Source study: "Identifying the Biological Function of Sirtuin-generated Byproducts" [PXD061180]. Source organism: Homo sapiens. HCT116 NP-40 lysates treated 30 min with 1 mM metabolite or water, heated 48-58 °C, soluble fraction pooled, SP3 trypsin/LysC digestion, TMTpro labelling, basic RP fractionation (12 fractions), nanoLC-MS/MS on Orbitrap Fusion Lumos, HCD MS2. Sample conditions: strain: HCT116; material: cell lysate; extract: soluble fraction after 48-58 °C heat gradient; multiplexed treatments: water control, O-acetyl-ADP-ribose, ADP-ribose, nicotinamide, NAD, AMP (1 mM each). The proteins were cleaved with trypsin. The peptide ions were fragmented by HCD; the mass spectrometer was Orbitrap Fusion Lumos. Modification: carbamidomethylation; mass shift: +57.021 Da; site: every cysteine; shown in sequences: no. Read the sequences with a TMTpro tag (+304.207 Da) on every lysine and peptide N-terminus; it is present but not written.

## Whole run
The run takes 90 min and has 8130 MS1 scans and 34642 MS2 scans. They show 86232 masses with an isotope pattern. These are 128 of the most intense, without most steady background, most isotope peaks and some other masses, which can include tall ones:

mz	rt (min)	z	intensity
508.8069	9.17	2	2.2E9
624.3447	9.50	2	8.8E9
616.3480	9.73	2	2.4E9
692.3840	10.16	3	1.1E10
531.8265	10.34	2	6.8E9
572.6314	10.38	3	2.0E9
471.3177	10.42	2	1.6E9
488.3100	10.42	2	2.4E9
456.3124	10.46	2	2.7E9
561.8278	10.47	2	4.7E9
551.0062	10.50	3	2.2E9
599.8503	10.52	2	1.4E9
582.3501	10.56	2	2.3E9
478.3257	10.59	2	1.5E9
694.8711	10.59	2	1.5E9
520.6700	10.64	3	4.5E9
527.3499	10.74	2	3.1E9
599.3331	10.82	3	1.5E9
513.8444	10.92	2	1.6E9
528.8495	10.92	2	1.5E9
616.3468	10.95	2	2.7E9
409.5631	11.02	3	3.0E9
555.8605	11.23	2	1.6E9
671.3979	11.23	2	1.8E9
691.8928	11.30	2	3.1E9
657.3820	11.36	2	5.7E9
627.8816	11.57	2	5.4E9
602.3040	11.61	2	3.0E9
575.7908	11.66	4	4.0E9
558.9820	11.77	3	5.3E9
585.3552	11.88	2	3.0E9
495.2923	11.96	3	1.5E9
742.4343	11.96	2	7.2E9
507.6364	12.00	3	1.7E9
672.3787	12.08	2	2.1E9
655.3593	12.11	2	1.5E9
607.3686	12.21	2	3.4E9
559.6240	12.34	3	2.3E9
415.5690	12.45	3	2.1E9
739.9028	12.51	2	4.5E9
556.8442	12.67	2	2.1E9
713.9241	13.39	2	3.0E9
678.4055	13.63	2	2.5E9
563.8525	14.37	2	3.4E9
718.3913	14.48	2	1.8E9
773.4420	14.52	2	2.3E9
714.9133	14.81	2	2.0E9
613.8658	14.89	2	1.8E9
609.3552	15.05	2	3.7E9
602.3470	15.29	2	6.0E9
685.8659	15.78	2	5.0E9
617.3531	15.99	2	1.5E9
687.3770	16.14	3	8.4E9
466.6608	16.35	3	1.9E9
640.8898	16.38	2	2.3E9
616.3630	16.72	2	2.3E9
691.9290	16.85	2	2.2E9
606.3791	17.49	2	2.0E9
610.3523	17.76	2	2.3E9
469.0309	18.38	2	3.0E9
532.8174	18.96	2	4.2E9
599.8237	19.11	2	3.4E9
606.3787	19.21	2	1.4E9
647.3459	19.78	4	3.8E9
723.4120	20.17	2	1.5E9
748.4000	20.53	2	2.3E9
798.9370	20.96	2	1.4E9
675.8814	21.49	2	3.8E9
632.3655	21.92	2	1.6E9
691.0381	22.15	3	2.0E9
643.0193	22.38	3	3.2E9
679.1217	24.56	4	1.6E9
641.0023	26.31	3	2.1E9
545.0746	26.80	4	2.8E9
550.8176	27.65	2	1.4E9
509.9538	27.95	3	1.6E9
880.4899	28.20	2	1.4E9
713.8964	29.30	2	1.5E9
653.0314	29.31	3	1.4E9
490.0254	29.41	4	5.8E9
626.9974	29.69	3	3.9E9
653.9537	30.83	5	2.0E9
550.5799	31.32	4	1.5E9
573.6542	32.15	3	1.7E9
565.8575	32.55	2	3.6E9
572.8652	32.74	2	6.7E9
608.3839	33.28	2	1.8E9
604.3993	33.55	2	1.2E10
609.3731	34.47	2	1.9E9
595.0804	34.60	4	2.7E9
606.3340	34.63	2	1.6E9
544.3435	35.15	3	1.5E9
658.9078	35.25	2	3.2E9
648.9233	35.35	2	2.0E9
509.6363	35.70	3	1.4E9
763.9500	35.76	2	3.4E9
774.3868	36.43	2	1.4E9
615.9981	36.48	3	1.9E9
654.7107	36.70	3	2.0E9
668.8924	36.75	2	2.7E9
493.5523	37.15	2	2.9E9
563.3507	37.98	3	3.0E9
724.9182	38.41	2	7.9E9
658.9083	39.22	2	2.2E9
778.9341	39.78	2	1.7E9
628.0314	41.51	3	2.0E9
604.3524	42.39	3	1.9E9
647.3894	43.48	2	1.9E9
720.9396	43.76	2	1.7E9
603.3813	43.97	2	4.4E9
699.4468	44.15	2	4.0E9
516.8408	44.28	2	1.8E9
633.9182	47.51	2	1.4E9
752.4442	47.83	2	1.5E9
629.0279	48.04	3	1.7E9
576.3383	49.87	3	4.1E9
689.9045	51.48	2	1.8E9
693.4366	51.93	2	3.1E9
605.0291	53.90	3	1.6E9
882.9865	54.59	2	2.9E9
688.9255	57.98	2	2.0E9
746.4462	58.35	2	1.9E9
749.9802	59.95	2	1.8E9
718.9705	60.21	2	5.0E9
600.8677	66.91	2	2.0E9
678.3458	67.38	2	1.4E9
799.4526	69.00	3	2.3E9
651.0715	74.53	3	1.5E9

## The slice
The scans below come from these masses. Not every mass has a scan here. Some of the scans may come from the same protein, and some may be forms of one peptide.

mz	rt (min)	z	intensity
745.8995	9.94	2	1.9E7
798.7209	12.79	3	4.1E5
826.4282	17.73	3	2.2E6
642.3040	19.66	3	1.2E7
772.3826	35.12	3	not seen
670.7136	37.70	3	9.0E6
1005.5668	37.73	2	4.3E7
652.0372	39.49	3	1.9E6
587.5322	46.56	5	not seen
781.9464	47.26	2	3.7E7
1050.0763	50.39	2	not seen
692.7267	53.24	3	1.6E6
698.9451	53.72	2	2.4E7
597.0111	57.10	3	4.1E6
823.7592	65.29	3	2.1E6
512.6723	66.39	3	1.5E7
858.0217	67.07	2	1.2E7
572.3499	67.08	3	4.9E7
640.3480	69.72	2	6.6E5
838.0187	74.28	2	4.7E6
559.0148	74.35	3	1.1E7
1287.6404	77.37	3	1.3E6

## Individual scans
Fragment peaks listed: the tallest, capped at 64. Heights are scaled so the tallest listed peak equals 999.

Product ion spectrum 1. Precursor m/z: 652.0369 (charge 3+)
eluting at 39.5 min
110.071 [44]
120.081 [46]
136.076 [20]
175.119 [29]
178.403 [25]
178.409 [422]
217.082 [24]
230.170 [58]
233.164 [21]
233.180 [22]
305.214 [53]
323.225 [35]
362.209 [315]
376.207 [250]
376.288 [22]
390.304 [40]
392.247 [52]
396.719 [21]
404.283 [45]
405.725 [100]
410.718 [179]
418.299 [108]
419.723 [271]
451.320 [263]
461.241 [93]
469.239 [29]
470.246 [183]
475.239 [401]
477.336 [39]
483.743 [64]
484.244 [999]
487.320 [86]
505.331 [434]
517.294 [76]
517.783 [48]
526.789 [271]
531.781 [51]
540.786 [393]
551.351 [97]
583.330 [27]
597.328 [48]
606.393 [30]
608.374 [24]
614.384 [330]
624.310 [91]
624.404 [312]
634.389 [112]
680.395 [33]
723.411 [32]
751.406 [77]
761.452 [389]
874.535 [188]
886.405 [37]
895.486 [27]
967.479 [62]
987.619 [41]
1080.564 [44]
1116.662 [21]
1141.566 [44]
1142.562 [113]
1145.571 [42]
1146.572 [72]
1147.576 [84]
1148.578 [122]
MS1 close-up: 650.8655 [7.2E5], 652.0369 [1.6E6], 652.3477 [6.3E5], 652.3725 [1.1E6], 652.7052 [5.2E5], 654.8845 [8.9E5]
Leading candidate: Q(-nh3)TPHSEIIFYK
Reliability: likely, 70%
Other candidates: another sequence or form (unlikely, 30%)
Peaks accounted for: H immonium 110.07 | F immonium 120.08 | Y immonium 136.08 | internal SE 217.08 | whole tag 305.21 | b4++ 376.21 | b5-H2O++ 410.72 | b5++ 419.72 | y1+ 451.32 | b6-H2O++ 475.24 | b6++ 484.24 | b2+ 517.29 | b7-H2O++ 531.78 | b7++ 540.79 | b8++ 597.33 | y2+ 614.38 | a4+ 723.41 | b4+ 751.41 | y3+ 761.45 | y4+ 874.54 | b6+ 967.48 | y5+ 987.62 | b7+ 1080.56 | y6+ 1116.66

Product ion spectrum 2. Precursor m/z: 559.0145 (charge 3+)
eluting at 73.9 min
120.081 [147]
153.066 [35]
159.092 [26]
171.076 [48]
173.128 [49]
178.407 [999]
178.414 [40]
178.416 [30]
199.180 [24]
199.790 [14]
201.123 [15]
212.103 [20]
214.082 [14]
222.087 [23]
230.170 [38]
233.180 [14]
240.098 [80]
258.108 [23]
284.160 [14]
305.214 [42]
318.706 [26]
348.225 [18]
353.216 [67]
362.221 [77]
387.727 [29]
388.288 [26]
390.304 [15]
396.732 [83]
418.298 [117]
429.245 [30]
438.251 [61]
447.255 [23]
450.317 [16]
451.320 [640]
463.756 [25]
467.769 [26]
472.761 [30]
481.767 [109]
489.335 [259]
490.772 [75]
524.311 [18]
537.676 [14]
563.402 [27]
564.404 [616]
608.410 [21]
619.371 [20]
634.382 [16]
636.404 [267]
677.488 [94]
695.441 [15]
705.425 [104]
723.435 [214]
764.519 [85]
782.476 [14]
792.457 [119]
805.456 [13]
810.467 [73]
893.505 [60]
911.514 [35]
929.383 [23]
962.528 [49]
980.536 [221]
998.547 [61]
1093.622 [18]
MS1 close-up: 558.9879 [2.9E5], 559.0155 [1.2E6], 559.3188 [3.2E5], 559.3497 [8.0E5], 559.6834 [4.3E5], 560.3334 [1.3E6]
Leading candidate: IAFSSTSLLK
Reliability: confident, 99%
Peaks accounted for: F immonium 120.08 | internal SL-CO 173.13 | internal SL 201.12 | whole tag 305.21 | a1+ 390.30 | b1+ 418.30 | y1+ 451.32 | b2+ 489.34 | y2+ 564.40 | a3+ 608.41 | b3+ 636.40 | y3+ 677.49 | a4+ 695.44 | b4-H2O+ 705.43 | b4+ 723.44 | y4+ 764.52 | a5+ 782.48 | b5-H2O+ 792.46 | b5+ 810.47 | b6-H2O+ 893.51 | b6+ 911.51 | b7-H2O+ 980.54 | b7+ 998.55 | b8-H2O+ 1093.62

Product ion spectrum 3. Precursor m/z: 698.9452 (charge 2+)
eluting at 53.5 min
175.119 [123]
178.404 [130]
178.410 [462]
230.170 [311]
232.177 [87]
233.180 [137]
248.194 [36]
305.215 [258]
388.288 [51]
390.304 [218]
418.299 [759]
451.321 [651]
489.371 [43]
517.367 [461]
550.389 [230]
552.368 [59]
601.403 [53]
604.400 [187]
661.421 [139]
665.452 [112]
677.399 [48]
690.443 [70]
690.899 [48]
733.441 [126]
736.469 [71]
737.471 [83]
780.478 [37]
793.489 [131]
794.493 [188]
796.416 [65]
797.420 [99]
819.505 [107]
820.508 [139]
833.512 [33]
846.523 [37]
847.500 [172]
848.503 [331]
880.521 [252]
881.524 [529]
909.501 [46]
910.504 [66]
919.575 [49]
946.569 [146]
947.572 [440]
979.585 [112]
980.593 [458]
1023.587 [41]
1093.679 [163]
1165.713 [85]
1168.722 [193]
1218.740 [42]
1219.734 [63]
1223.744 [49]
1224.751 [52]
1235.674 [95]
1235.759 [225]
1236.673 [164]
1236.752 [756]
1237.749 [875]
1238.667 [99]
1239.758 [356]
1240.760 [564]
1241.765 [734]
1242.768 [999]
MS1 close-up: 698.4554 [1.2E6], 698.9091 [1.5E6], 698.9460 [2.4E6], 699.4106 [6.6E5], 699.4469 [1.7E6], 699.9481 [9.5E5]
Leading candidate: LVSGWVK
Reliability: confident, 99%
Peaks accounted for: whole tag 305.22 | a1+ 390.30 | b1+ 418.30 | y1+ 451.32 | a2+ 489.37 | b2+ 517.37 | y2+ 550.39 | b3+ 604.40 | b4+ 661.42 | y3+ 736.47 | y4+ 793.49 | a5+ 819.51 | b5+ 847.50 | y5+ 880.52 | b6+ 946.57 | y6+ 979.59

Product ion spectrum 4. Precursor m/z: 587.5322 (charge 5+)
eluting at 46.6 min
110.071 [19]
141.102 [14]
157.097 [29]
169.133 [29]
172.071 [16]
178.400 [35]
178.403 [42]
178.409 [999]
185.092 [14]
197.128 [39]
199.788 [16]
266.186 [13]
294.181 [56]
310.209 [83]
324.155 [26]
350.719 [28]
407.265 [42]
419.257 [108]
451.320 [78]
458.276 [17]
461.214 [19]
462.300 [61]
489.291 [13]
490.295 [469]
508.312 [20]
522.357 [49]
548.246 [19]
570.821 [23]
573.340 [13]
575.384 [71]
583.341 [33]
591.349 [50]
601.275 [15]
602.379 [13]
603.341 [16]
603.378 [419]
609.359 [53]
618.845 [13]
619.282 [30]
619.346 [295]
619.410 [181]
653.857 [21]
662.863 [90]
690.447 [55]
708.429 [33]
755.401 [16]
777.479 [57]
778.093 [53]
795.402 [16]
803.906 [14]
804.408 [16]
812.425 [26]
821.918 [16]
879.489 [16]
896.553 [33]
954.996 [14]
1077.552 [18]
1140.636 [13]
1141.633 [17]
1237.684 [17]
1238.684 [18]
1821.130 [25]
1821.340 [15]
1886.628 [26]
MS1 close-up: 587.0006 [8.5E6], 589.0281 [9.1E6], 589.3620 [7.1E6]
Leading candidate: NALPPVLTTVNGQSPPEHSAPAK
Reliability: confident, 99%
Peaks accounted for: H immonium 110.07 | internal SP-CO 157.10 | internal PV-CO 169.13 | internal NG 172.07 | internal SP 185.09 | internal PV 197.13 | internal PPV 294.18 | y3++ 310.21 | internal PPE 324.16 | internal LPPV 407.27 | b1+ 419.26 | y1+ 451.32 | internal PPEH 461.21 | a2+ 462.30 | b2+ 490.30 | internal PPVLT 508.31 | y2+ 522.36 | internal PPEHS 548.25 | y8++ 570.82 | a3+ 575.38 | y3-NH3+ 602.38 | b3+ 603.38 | internal PPVLTT 609.36 | internal PPEHSA 619.28 | y9++ 619.35 | y3+ 619.41 | y10-H2O++ 653.86 | y10++ 662.86 | y4+ 690.45 | y12++ 755.40 | y5+ 777.48 | y13-NH3++ 803.91 | y13-NH3++ isotope 804.41 | y13++ 812.43 | b6+ 896.55 | y8+ 1140.64 | y8+ isotope 1141.63 | y9+ 1237.68 | y9+ isotope 1238.68

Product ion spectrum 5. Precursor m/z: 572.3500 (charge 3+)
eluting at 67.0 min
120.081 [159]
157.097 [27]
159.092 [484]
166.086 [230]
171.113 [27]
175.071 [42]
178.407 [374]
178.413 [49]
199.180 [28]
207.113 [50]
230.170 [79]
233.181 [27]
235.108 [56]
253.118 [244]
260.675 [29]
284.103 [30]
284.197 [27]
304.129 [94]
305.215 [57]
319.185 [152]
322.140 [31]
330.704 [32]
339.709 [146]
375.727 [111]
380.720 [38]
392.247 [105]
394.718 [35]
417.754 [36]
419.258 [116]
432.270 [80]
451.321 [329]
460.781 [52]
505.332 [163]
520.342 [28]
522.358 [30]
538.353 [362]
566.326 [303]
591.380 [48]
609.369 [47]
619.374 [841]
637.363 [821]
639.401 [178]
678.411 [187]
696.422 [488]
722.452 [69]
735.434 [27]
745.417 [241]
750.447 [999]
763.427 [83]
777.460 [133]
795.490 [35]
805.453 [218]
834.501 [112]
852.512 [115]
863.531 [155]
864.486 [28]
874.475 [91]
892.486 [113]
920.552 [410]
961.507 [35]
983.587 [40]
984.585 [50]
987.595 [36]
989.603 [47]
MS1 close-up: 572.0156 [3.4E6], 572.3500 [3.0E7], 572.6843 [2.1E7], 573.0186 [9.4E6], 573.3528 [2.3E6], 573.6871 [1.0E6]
Leading candidate: NFALLGVGTSK
Reliability: confident, 99%
Peaks accounted for: F immonium 120.08 | internal GV 157.10 | internal LG 171.11 | y2-H2O++ 260.68 | internal LLG 284.20 | whole tag 305.22 | y4-H2O++ 339.71 | y6-H2O++ 417.75 | b1+ 419.26 | y1+ 451.32 | y2-H2O+ 520.34 | y2+ 538.35 | b2+ 566.33 | a3+ 609.37 | b3+ 637.36 | y3+ 639.40 | y4-H2O+ 678.41 | y4+ 696.42 | a4+ 722.45 | b4+ 750.45 | y5+ 795.49 | y6-H2O+ 834.50 | y6+ 852.51 | b5+ 863.53 | b6+ 920.55

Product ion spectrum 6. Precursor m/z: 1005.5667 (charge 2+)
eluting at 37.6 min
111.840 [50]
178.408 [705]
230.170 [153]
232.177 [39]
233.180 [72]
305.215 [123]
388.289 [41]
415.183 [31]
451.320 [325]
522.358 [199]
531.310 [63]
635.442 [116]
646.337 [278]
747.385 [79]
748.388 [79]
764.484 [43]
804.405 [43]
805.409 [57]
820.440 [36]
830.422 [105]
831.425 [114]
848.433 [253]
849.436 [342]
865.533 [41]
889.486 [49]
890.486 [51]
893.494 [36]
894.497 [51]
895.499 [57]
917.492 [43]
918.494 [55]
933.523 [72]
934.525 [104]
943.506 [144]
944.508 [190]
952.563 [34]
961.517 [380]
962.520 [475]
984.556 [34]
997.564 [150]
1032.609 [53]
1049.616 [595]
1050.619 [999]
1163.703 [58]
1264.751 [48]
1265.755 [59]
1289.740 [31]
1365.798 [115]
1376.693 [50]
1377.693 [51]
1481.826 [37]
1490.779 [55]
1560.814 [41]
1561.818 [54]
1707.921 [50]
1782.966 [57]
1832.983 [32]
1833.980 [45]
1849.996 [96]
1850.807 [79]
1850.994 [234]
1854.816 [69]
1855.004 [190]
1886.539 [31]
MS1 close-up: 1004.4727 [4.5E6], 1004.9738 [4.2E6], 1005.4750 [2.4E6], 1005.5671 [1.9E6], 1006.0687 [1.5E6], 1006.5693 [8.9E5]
Leading candidate: PEDTTIPSTELAK
Reliability: confident, 99%
Peaks accounted for: whole tag 305.22 | internal PSTE 415.18 | y1+ 451.32 | y2+ 522.36 | b2+ 531.31 | y3+ 635.44 | b3+ 646.34 | b4+ 747.39 | y4+ 764.48 | a5+ 820.44 | b5-H2O+ 830.42 | b5+ 848.43 | y5+ 865.53 | a6+ 933.52 | b6-H2O+ 943.51 | y6+ 952.56 | b6+ 961.52 | y7+ 1049.62

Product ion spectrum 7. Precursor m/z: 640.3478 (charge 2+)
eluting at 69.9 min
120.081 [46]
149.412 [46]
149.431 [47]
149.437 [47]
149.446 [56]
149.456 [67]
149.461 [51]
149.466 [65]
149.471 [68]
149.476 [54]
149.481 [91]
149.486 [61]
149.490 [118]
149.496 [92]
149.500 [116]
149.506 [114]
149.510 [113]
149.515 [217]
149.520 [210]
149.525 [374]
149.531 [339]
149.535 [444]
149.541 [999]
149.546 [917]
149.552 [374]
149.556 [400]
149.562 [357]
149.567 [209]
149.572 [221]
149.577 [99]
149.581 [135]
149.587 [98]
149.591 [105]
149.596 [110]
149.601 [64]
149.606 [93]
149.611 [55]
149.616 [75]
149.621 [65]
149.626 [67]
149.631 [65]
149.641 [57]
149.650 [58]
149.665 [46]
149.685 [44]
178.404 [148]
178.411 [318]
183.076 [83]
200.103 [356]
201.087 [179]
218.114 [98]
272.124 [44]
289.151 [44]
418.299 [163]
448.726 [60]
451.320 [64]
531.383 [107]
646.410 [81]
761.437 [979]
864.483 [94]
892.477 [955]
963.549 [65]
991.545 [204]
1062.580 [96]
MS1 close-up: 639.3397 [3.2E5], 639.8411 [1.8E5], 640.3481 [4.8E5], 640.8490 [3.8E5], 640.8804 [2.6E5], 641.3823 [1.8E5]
Leading candidate: LIDDMVAQA
Reliability: confident, 99%
Peaks accounted for: y2-H2O+ 200.10 | y2-NH3+ 201.09 | y2+ 218.11 | y3-NH3+ 272.12 | y3+ 289.15 | b1+ 418.30 | b2+ 531.38 | b3+ 646.41 | b4+ 761.44 | a5+ 864.48 | b5+ 892.48 | a6+ 963.55 | b6+ 991.55 | b7+ 1062.58

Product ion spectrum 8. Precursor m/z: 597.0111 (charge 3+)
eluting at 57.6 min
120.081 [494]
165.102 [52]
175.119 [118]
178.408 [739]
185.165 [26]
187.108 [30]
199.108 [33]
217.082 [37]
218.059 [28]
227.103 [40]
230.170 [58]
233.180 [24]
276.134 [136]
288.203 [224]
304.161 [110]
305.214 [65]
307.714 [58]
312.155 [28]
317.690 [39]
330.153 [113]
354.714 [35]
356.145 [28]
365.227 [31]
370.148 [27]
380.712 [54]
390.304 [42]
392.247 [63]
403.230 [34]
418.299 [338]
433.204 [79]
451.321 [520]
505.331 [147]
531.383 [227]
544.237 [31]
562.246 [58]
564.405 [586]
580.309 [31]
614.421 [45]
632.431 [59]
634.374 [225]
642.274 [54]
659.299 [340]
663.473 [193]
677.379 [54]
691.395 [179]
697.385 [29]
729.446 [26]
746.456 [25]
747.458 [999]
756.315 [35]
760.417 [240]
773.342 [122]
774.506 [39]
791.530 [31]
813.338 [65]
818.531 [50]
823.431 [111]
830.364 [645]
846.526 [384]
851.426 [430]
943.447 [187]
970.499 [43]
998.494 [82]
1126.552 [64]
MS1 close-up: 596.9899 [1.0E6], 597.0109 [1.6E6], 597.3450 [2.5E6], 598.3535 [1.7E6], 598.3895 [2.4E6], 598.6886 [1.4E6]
Leading candidate: SLEGCFQVIK
Reliability: confident, 99%
Peaks accounted for: F immonium 120.08 | whole tag 305.21 | b1+ 392.25 | y1+ 451.32 | b2+ 505.33 | y2+ 564.41 | b3+ 634.37 | y3+ 663.47 | b4+ 691.40 | y4-NH3+ 774.51 | y4+ 791.53 | a5+ 823.43 | b5+ 851.43 | a6+ 970.50 | b6+ 998.49 | b7+ 1126.55

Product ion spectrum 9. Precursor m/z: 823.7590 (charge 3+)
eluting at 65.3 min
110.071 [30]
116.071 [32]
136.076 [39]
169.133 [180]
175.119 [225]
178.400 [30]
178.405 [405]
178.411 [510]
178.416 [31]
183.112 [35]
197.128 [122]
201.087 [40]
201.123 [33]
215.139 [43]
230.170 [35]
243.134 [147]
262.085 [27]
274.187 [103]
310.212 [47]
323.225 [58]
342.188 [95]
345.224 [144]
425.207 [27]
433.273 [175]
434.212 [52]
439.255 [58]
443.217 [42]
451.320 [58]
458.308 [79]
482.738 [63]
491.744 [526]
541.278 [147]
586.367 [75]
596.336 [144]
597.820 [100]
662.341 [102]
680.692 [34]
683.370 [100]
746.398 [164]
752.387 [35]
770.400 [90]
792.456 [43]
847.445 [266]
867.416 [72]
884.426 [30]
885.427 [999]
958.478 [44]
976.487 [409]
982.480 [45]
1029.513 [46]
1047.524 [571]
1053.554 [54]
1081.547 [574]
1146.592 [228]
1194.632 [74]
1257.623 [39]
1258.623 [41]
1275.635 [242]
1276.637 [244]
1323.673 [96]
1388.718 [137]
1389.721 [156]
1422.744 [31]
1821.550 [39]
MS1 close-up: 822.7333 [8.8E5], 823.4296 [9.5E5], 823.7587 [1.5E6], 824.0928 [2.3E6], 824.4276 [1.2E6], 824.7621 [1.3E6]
Leading candidate: QYSSDPVIEVAETCQLAVR
Reliability: confident, 99%
Peaks accounted for: Y immonium 136.08 | internal PV-CO 169.13 | y1+ 175.12 | internal PV 197.13 | internal AE 201.09 | internal IE-CO 215.14 | internal IE 243.13 | internal TC 262.09 | y2+ 274.19 | internal PVI 310.21 | y3+ 345.22 | b1+ 433.27 | internal PVIE 439.26 | y4+ 458.31 | y5+ 586.37 | b2+ 596.34 | b3+ 683.37 | y6+ 746.40 | b4-H2O+ 752.39 | b4+ 770.40 | y7+ 847.45 | b5-H2O+ 867.42 | b5+ 885.43 | y8-H2O+ 958.48 | y8+ 976.49 | b6+ 982.48 | y9-H2O+ 1029.51 | y9+ 1047.52 | a7+ 1053.55 | b7+ 1081.55 | y10+ 1146.59 | b8+ 1194.63 | y11-H2O+ 1257.62 | y11-H2O+ isotope 1258.62 | y11+ 1275.64 | y11+ isotope 1276.64 | b9+ 1323.67 | y12+ 1388.72 | y12+ isotope 1389.72 | b10+ 1422.74

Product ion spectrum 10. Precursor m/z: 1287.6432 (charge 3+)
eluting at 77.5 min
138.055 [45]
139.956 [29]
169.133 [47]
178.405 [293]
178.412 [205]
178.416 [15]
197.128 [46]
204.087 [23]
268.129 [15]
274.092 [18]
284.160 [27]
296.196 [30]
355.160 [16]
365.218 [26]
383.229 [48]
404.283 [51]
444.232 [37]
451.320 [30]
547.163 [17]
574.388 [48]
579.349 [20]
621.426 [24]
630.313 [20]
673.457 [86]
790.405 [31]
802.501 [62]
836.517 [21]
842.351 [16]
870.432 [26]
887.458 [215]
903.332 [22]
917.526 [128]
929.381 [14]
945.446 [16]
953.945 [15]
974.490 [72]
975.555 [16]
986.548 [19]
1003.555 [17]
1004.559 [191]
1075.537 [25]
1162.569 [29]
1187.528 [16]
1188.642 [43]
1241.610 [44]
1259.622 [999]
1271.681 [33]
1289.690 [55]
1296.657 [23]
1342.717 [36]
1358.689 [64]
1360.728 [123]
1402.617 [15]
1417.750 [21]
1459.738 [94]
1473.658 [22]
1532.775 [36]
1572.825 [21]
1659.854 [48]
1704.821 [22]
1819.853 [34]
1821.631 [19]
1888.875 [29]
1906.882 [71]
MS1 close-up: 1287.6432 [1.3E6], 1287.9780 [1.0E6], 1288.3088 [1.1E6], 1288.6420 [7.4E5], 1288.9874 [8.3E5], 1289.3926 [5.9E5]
Leading candidate: VGLVEDSPSTAGDGDDSPVVSLTVPSTSPPSSSGLSR
Reliability: confident, 99%
Peaks accounted for: internal PV-CO 169.13 | internal PV 197.13 | internal SPV 284.16 | internal PVV 296.20 | internal SPVV 383.23 | b1+ 404.28 | y9++ 444.23 | b3+ 574.39 | y13++ 630.31 | b4+ 673.46 | y8+ 790.41 | b5+ 802.50 | y9-NH3+ 870.43 | y9+ 887.46 | b6+ 917.53 | y10+ 974.49 | b7-H2O+ 986.55 | b7+ 1004.56 | y11+ 1075.54 | y12+ 1162.57 | b9+ 1188.64 | y13-H2O+ 1241.61 | y13+ 1259.62 | b10-H2O+ 1271.68 | b10+ 1289.69 | b11-H2O+ 1342.72 | y14+ 1358.69 | b11+ 1360.73 | b12+ 1417.75 | y15+ 1459.74 | b13+ 1532.78 | y16+ 1572.83 | y17+ 1659.85 | b15+ 1704.82 | b16+ 1819.85 | b17-H2O+ 1888.88 | b17+ 1906.88

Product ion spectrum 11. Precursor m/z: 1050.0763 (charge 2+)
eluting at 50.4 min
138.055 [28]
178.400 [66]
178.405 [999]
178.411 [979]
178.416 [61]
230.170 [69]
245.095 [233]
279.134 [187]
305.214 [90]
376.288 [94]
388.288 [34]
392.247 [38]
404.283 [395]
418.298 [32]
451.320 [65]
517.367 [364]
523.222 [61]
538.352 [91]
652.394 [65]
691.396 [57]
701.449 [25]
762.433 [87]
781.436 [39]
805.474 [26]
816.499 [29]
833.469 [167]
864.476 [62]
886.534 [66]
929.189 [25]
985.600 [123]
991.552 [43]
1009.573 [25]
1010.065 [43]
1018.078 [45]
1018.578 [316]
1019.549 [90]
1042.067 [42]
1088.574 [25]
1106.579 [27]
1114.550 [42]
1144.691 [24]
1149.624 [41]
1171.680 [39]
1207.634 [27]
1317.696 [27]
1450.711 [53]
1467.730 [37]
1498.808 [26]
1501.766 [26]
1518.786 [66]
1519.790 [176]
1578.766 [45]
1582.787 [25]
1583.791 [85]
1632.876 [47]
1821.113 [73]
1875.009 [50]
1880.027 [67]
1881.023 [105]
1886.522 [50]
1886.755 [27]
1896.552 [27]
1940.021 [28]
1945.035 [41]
Leading candidate: VLPSNAVWM(ox)ENSK
Reliability: confident, 99%
Peaks accounted for: whole tag 305.21 | a1+ 376.29 | b1+ 404.28 | y1+ 451.32 | b2+ 517.37 | y2+ 538.35 | y3+ 652.39 | b4+ 701.45 | y4+ 781.44 | y5-CH4SO+ 864.48 | b6+ 886.53 | b7+ 985.60 | parent-CH4SO++ 1018.08 | y6+ 1114.55 | y7-CH4SO+ 1149.62 | b8+ 1171.68 | y10-H2O+ 1467.73 | y11-CH4SO+ 1518.79 | y11+ 1582.79

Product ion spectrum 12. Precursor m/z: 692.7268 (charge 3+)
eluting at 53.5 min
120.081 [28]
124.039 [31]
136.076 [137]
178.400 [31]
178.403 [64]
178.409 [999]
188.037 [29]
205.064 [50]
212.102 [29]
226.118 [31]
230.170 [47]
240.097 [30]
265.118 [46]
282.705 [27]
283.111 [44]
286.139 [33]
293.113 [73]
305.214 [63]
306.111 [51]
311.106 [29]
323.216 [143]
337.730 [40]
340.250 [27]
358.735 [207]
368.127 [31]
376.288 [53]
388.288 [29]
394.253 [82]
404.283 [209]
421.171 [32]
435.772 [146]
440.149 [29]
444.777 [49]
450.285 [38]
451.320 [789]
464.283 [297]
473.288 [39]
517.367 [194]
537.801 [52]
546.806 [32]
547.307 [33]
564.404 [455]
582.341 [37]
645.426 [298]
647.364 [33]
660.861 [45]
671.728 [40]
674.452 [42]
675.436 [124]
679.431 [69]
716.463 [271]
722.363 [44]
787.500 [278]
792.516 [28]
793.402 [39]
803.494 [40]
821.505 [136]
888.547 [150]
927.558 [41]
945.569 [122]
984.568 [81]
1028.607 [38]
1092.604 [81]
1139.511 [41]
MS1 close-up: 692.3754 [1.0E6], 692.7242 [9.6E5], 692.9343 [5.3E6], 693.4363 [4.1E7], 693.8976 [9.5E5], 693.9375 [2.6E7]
Leading candidate: VLQAATGM(ox)YEQLK
Reliability: confident, 99%
Peaks accounted for: Y immonium 136.08 | internal GM(ox) 205.06 | internal YE-CO 265.12 | y2++ 282.71 | internal M(ox)Y-CO 283.11 | internal YE 293.11 | whole tag 305.21 | internal TGM(ox) 306.11 | internal M(ox)Y 311.11 | internal GM(ox)Y 368.13 | a1+ 376.29 | b1+ 404.28 | internal YEQ 421.17 | internal M(ox)YE 440.15 | y1+ 451.32 | b2+ 517.37 | y2+ 564.40 | b3+ 645.43 | y3-H2O+ 674.45 | y3-NH3+ 675.44 | b4+ 716.46 | b5+ 787.50 | y4-H2O+ 803.49 | y4+ 821.51 | b6+ 888.55 | b7-H2O+ 927.56 | b7+ 945.57 | y5+ 984.57 | b8-CH4SO+ 1028.61 | b8+ 1092.60

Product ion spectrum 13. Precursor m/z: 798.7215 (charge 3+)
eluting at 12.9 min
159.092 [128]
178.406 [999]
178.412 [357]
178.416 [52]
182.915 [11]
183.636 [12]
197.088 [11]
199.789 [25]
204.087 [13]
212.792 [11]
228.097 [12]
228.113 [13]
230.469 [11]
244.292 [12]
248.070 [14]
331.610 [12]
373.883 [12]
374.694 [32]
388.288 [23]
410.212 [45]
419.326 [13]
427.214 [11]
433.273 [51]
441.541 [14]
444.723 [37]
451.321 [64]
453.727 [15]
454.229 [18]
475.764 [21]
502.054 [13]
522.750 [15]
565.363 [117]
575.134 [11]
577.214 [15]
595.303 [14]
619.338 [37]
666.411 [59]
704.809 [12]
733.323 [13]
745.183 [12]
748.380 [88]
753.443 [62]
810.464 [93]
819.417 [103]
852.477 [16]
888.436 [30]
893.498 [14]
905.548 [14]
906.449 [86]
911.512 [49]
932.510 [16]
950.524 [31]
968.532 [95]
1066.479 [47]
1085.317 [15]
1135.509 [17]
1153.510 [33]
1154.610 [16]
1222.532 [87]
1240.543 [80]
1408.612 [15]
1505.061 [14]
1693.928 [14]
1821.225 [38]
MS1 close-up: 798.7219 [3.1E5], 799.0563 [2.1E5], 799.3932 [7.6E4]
Leading candidate: QGEEASCSSWGTGSTNK
Reliability: confident, 99%
Peaks accounted for: W immonium 159.09 | internal SC 248.07 | b1+ 433.27 | y1+ 451.32 | y7-H2O++ 475.76 | y2+ 565.36 | b3+ 619.34 | y3+ 666.41 | b4+ 748.38 | y4+ 753.44 | y5+ 810.46 | b5+ 819.42 | b6-H2O+ 888.44 | y6-H2O+ 893.50 | b6+ 906.45 | y6+ 911.51 | y7-H2O+ 950.52 | y7+ 968.53 | b7+ 1066.48 | b8-H2O+ 1135.51 | b8+ 1153.51 | y8+ 1154.61 | b9-H2O+ 1222.53 | b9+ 1240.54 | b10-H2O+ 1408.61

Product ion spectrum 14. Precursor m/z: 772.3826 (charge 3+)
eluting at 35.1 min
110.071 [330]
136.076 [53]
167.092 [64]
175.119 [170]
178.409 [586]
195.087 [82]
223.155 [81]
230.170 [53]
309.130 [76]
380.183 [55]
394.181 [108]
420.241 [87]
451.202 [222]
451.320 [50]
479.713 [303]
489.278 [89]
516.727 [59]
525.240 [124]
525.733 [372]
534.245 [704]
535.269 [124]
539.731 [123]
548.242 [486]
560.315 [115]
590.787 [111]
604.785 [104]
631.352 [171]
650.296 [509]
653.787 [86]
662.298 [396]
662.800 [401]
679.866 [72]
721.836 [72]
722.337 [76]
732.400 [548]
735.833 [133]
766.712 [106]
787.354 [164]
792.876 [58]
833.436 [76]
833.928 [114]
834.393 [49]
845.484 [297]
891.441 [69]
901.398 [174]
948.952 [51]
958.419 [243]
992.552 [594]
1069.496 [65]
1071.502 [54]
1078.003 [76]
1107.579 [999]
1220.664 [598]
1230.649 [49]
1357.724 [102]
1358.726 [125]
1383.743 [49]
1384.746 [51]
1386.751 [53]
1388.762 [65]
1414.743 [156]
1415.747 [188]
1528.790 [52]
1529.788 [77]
Leading candidate: DDDHNGHIDFITAASNLR
Reliability: confident, 99%
Peaks accounted for: H immonium 110.07 | internal GH-CO 167.09 | y1+ 175.12 | internal GH 195.09 | internal HNG 309.13 | b4++ 394.18 | b1+ 420.24 | b5++ 451.20 | b6++ 479.71 | y4+ 489.28 | b2+ 535.27 | b7-NH3++ 539.73 | b7++ 548.24 | y5+ 560.32 | b8++ 604.79 | y6+ 631.35 | b3+ 650.30 | b9-NH3++ 653.79 | b9++ 662.30 | b9++ isotope 662.80 | y7+ 732.40 | b10++ 735.83 | parent-NH3+++ 766.71 | b4+ 787.35 | y8+ 845.48 | b5+ 901.40 | b6+ 958.42 | y9+ 992.55 | y10+ 1107.58 | y11+ 1220.66 | y12+ 1357.72 | y12+ isotope 1358.73 | y13+ 1414.74 | y13+ isotope 1415.75 | y14+ 1528.79 | y14+ isotope 1529.79

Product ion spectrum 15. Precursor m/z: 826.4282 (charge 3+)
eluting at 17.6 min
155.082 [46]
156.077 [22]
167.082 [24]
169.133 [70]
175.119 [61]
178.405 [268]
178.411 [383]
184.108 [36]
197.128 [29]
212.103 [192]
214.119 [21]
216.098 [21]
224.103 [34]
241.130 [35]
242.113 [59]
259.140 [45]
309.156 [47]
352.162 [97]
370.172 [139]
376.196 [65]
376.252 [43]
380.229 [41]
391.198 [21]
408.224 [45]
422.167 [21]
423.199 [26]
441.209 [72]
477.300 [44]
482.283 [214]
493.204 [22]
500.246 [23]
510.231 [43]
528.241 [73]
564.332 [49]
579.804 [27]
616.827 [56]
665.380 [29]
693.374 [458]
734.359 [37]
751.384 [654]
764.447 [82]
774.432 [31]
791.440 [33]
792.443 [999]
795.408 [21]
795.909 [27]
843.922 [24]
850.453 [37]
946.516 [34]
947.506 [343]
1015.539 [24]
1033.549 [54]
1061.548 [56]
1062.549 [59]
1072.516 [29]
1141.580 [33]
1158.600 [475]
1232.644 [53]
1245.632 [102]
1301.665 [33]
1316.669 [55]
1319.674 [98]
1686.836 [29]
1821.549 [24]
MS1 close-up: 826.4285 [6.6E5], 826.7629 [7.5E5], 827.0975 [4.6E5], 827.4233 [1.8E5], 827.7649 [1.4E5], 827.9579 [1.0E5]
Leading candidate: ATSEVPGSQASPNPVPGDGLHR
Reliability: confident, 99%
Peaks accounted for: internal PG 155.08 | internal VP-CO 169.13 | y1+ 175.12 | internal PN-CO 184.11 | internal VP 197.13 | internal PN 212.10 | internal SQ 216.10 | internal PGS-H2O 224.10 | internal PGS 242.11 | internal PNP 309.16 | internal PGSQ 370.17 | y7++ 376.20 | b1+ 376.25 | internal PNPV 408.22 | internal DGLH 423.20 | internal PGSQA 441.21 | b2+ 477.30 | y4+ 482.28 | internal PGSQAS 528.24 | b3+ 564.33 | y11++ 579.80 | a4+ 665.38 | b4+ 693.37 | y7-NH3+ 734.36 | y7+ 751.38 | a5+ 764.45 | b5-H2O+ 774.43 | b5+ 792.44 | y8+ 850.45 | b7+ 946.52 | y9+ 947.51 | b8-H2O+ 1015.54 | b8+ 1033.55 | y10+ 1061.55 | y10+ isotope 1062.55 | y11-NH3+ 1141.58 | y11+ 1158.60 | b10+ 1232.64 | y12+ 1245.63 | b11-H2O+ 1301.67 | y13+ 1316.67 | b11+ 1319.67

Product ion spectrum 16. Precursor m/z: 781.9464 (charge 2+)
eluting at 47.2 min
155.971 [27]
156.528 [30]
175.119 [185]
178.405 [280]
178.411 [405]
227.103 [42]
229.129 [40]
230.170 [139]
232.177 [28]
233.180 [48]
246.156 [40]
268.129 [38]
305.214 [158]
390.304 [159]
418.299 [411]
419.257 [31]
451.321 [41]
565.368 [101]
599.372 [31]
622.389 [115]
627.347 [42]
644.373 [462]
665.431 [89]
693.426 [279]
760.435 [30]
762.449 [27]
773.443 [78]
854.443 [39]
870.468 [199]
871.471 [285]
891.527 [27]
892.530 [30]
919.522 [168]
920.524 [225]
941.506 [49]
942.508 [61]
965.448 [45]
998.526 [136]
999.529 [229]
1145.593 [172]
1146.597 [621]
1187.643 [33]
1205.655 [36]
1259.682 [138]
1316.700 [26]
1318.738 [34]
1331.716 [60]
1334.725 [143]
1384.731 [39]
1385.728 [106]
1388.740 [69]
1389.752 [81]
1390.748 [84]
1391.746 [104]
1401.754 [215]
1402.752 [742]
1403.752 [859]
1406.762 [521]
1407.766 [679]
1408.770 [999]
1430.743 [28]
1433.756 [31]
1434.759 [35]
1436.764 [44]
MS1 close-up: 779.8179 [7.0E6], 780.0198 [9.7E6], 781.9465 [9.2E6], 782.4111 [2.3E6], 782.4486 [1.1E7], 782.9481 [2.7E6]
Leading candidate: LFGAPEPSTIAR
Reliability: confident, 99%
Peaks accounted for: y1+ 175.12 | y2-NH3+ 229.13 | y2+ 246.16 | whole tag 305.21 | a1+ 390.30 | b1+ 418.30 | b2+ 565.37 | b3+ 622.39 | y6-NH3+ 627.35 | y6+ 644.37 | a4+ 665.43 | b4+ 693.43 | y8+ 870.47 | a6+ 891.53 | a6+ isotope 892.53 | b6+ 919.52 | y9+ 941.51 | y10+ 998.53 | y11+ 1145.59

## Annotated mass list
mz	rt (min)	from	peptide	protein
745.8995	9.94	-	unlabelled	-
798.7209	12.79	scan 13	QGEEASCSSWGTGSTNK	UBA6
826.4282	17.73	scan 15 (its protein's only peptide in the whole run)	ATSEVPGSQASPNPVPGDGLHR	TOE1 (rests on one peptide)
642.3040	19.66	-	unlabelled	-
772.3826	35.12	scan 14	DDDHNGHIDFITAASNLR	UBA6
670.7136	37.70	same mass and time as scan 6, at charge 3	PEDTTIPSTELAK	PSMD8
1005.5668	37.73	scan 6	PEDTTIPSTELAK	PSMD8
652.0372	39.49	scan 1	Q(-nh3)TPHSEIIFYK (uncertain)	ASH2L, if the peptide is right
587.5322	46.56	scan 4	NALPPVLTTVNGQSPPEHSAPAK	LARP1
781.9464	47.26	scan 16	LFGAPEPSTIAR	LARP1
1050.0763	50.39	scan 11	VLPSNAVWM(ox)ENSK	ACOT9
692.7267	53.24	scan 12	VLQAATGM(ox)YEQLK	PSMD8
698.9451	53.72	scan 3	LVSGWVK	IDH1
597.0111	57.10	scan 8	SLEGCFQVIK	UBA6
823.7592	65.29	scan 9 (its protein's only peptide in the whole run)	QYSSDPVIEVAETCQLAVR	DOHH (rests on one peptide)
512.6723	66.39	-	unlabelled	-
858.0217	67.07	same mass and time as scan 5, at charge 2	NFALLGVGTSK	UBA6
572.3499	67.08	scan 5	NFALLGVGTSK	UBA6
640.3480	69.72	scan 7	LIDDMVAQA	IDH1
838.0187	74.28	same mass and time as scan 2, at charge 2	IAFSSTSLLK	ACOT9
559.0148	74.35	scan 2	IAFSSTSLLK	ACOT9
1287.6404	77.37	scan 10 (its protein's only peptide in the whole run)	VGLVEDSPSTAGDGDDSPVVSLTVPSTSPPSSSGLSR	PACS1 (rests on one peptide)

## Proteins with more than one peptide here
- Scans 2 and 11: 2 peptides of Acyl-coenzyme A thioesterase 9, mitochondrial (ACOT9, Q9Y305). These scans cover residues 241-250 and 280-292 of its 439 residues.
- Scans 3 and 7: 2 peptides of Isocitrate dehydrogenase [NADP] cytoplasmic (IDH1, O75874). These scans cover residues 120-126 and 250-258 of its 414 residues.
- Scans 4 and 16: 2 peptides of La-related protein 1 (LARP1, Q6PKG0). These scans cover residues 130-152 and 754-765 of its 1096 residues.
- Scans 5, 8, 13 and 14: 4 peptides of Ubiquitin-like modifier-activating enzyme 6 (UBA6, A0AVT1). These scans cover residues 11-27, 478-488, 678-687 and 852-869 of its 1052 residues.
- Scans 6 and 12: 2 peptides of 26S proteasome non-ATPase regulatory subunit 8 (PSMD8, P48556). These scans cover residues 87-99 and 325-337 of its 350 residues.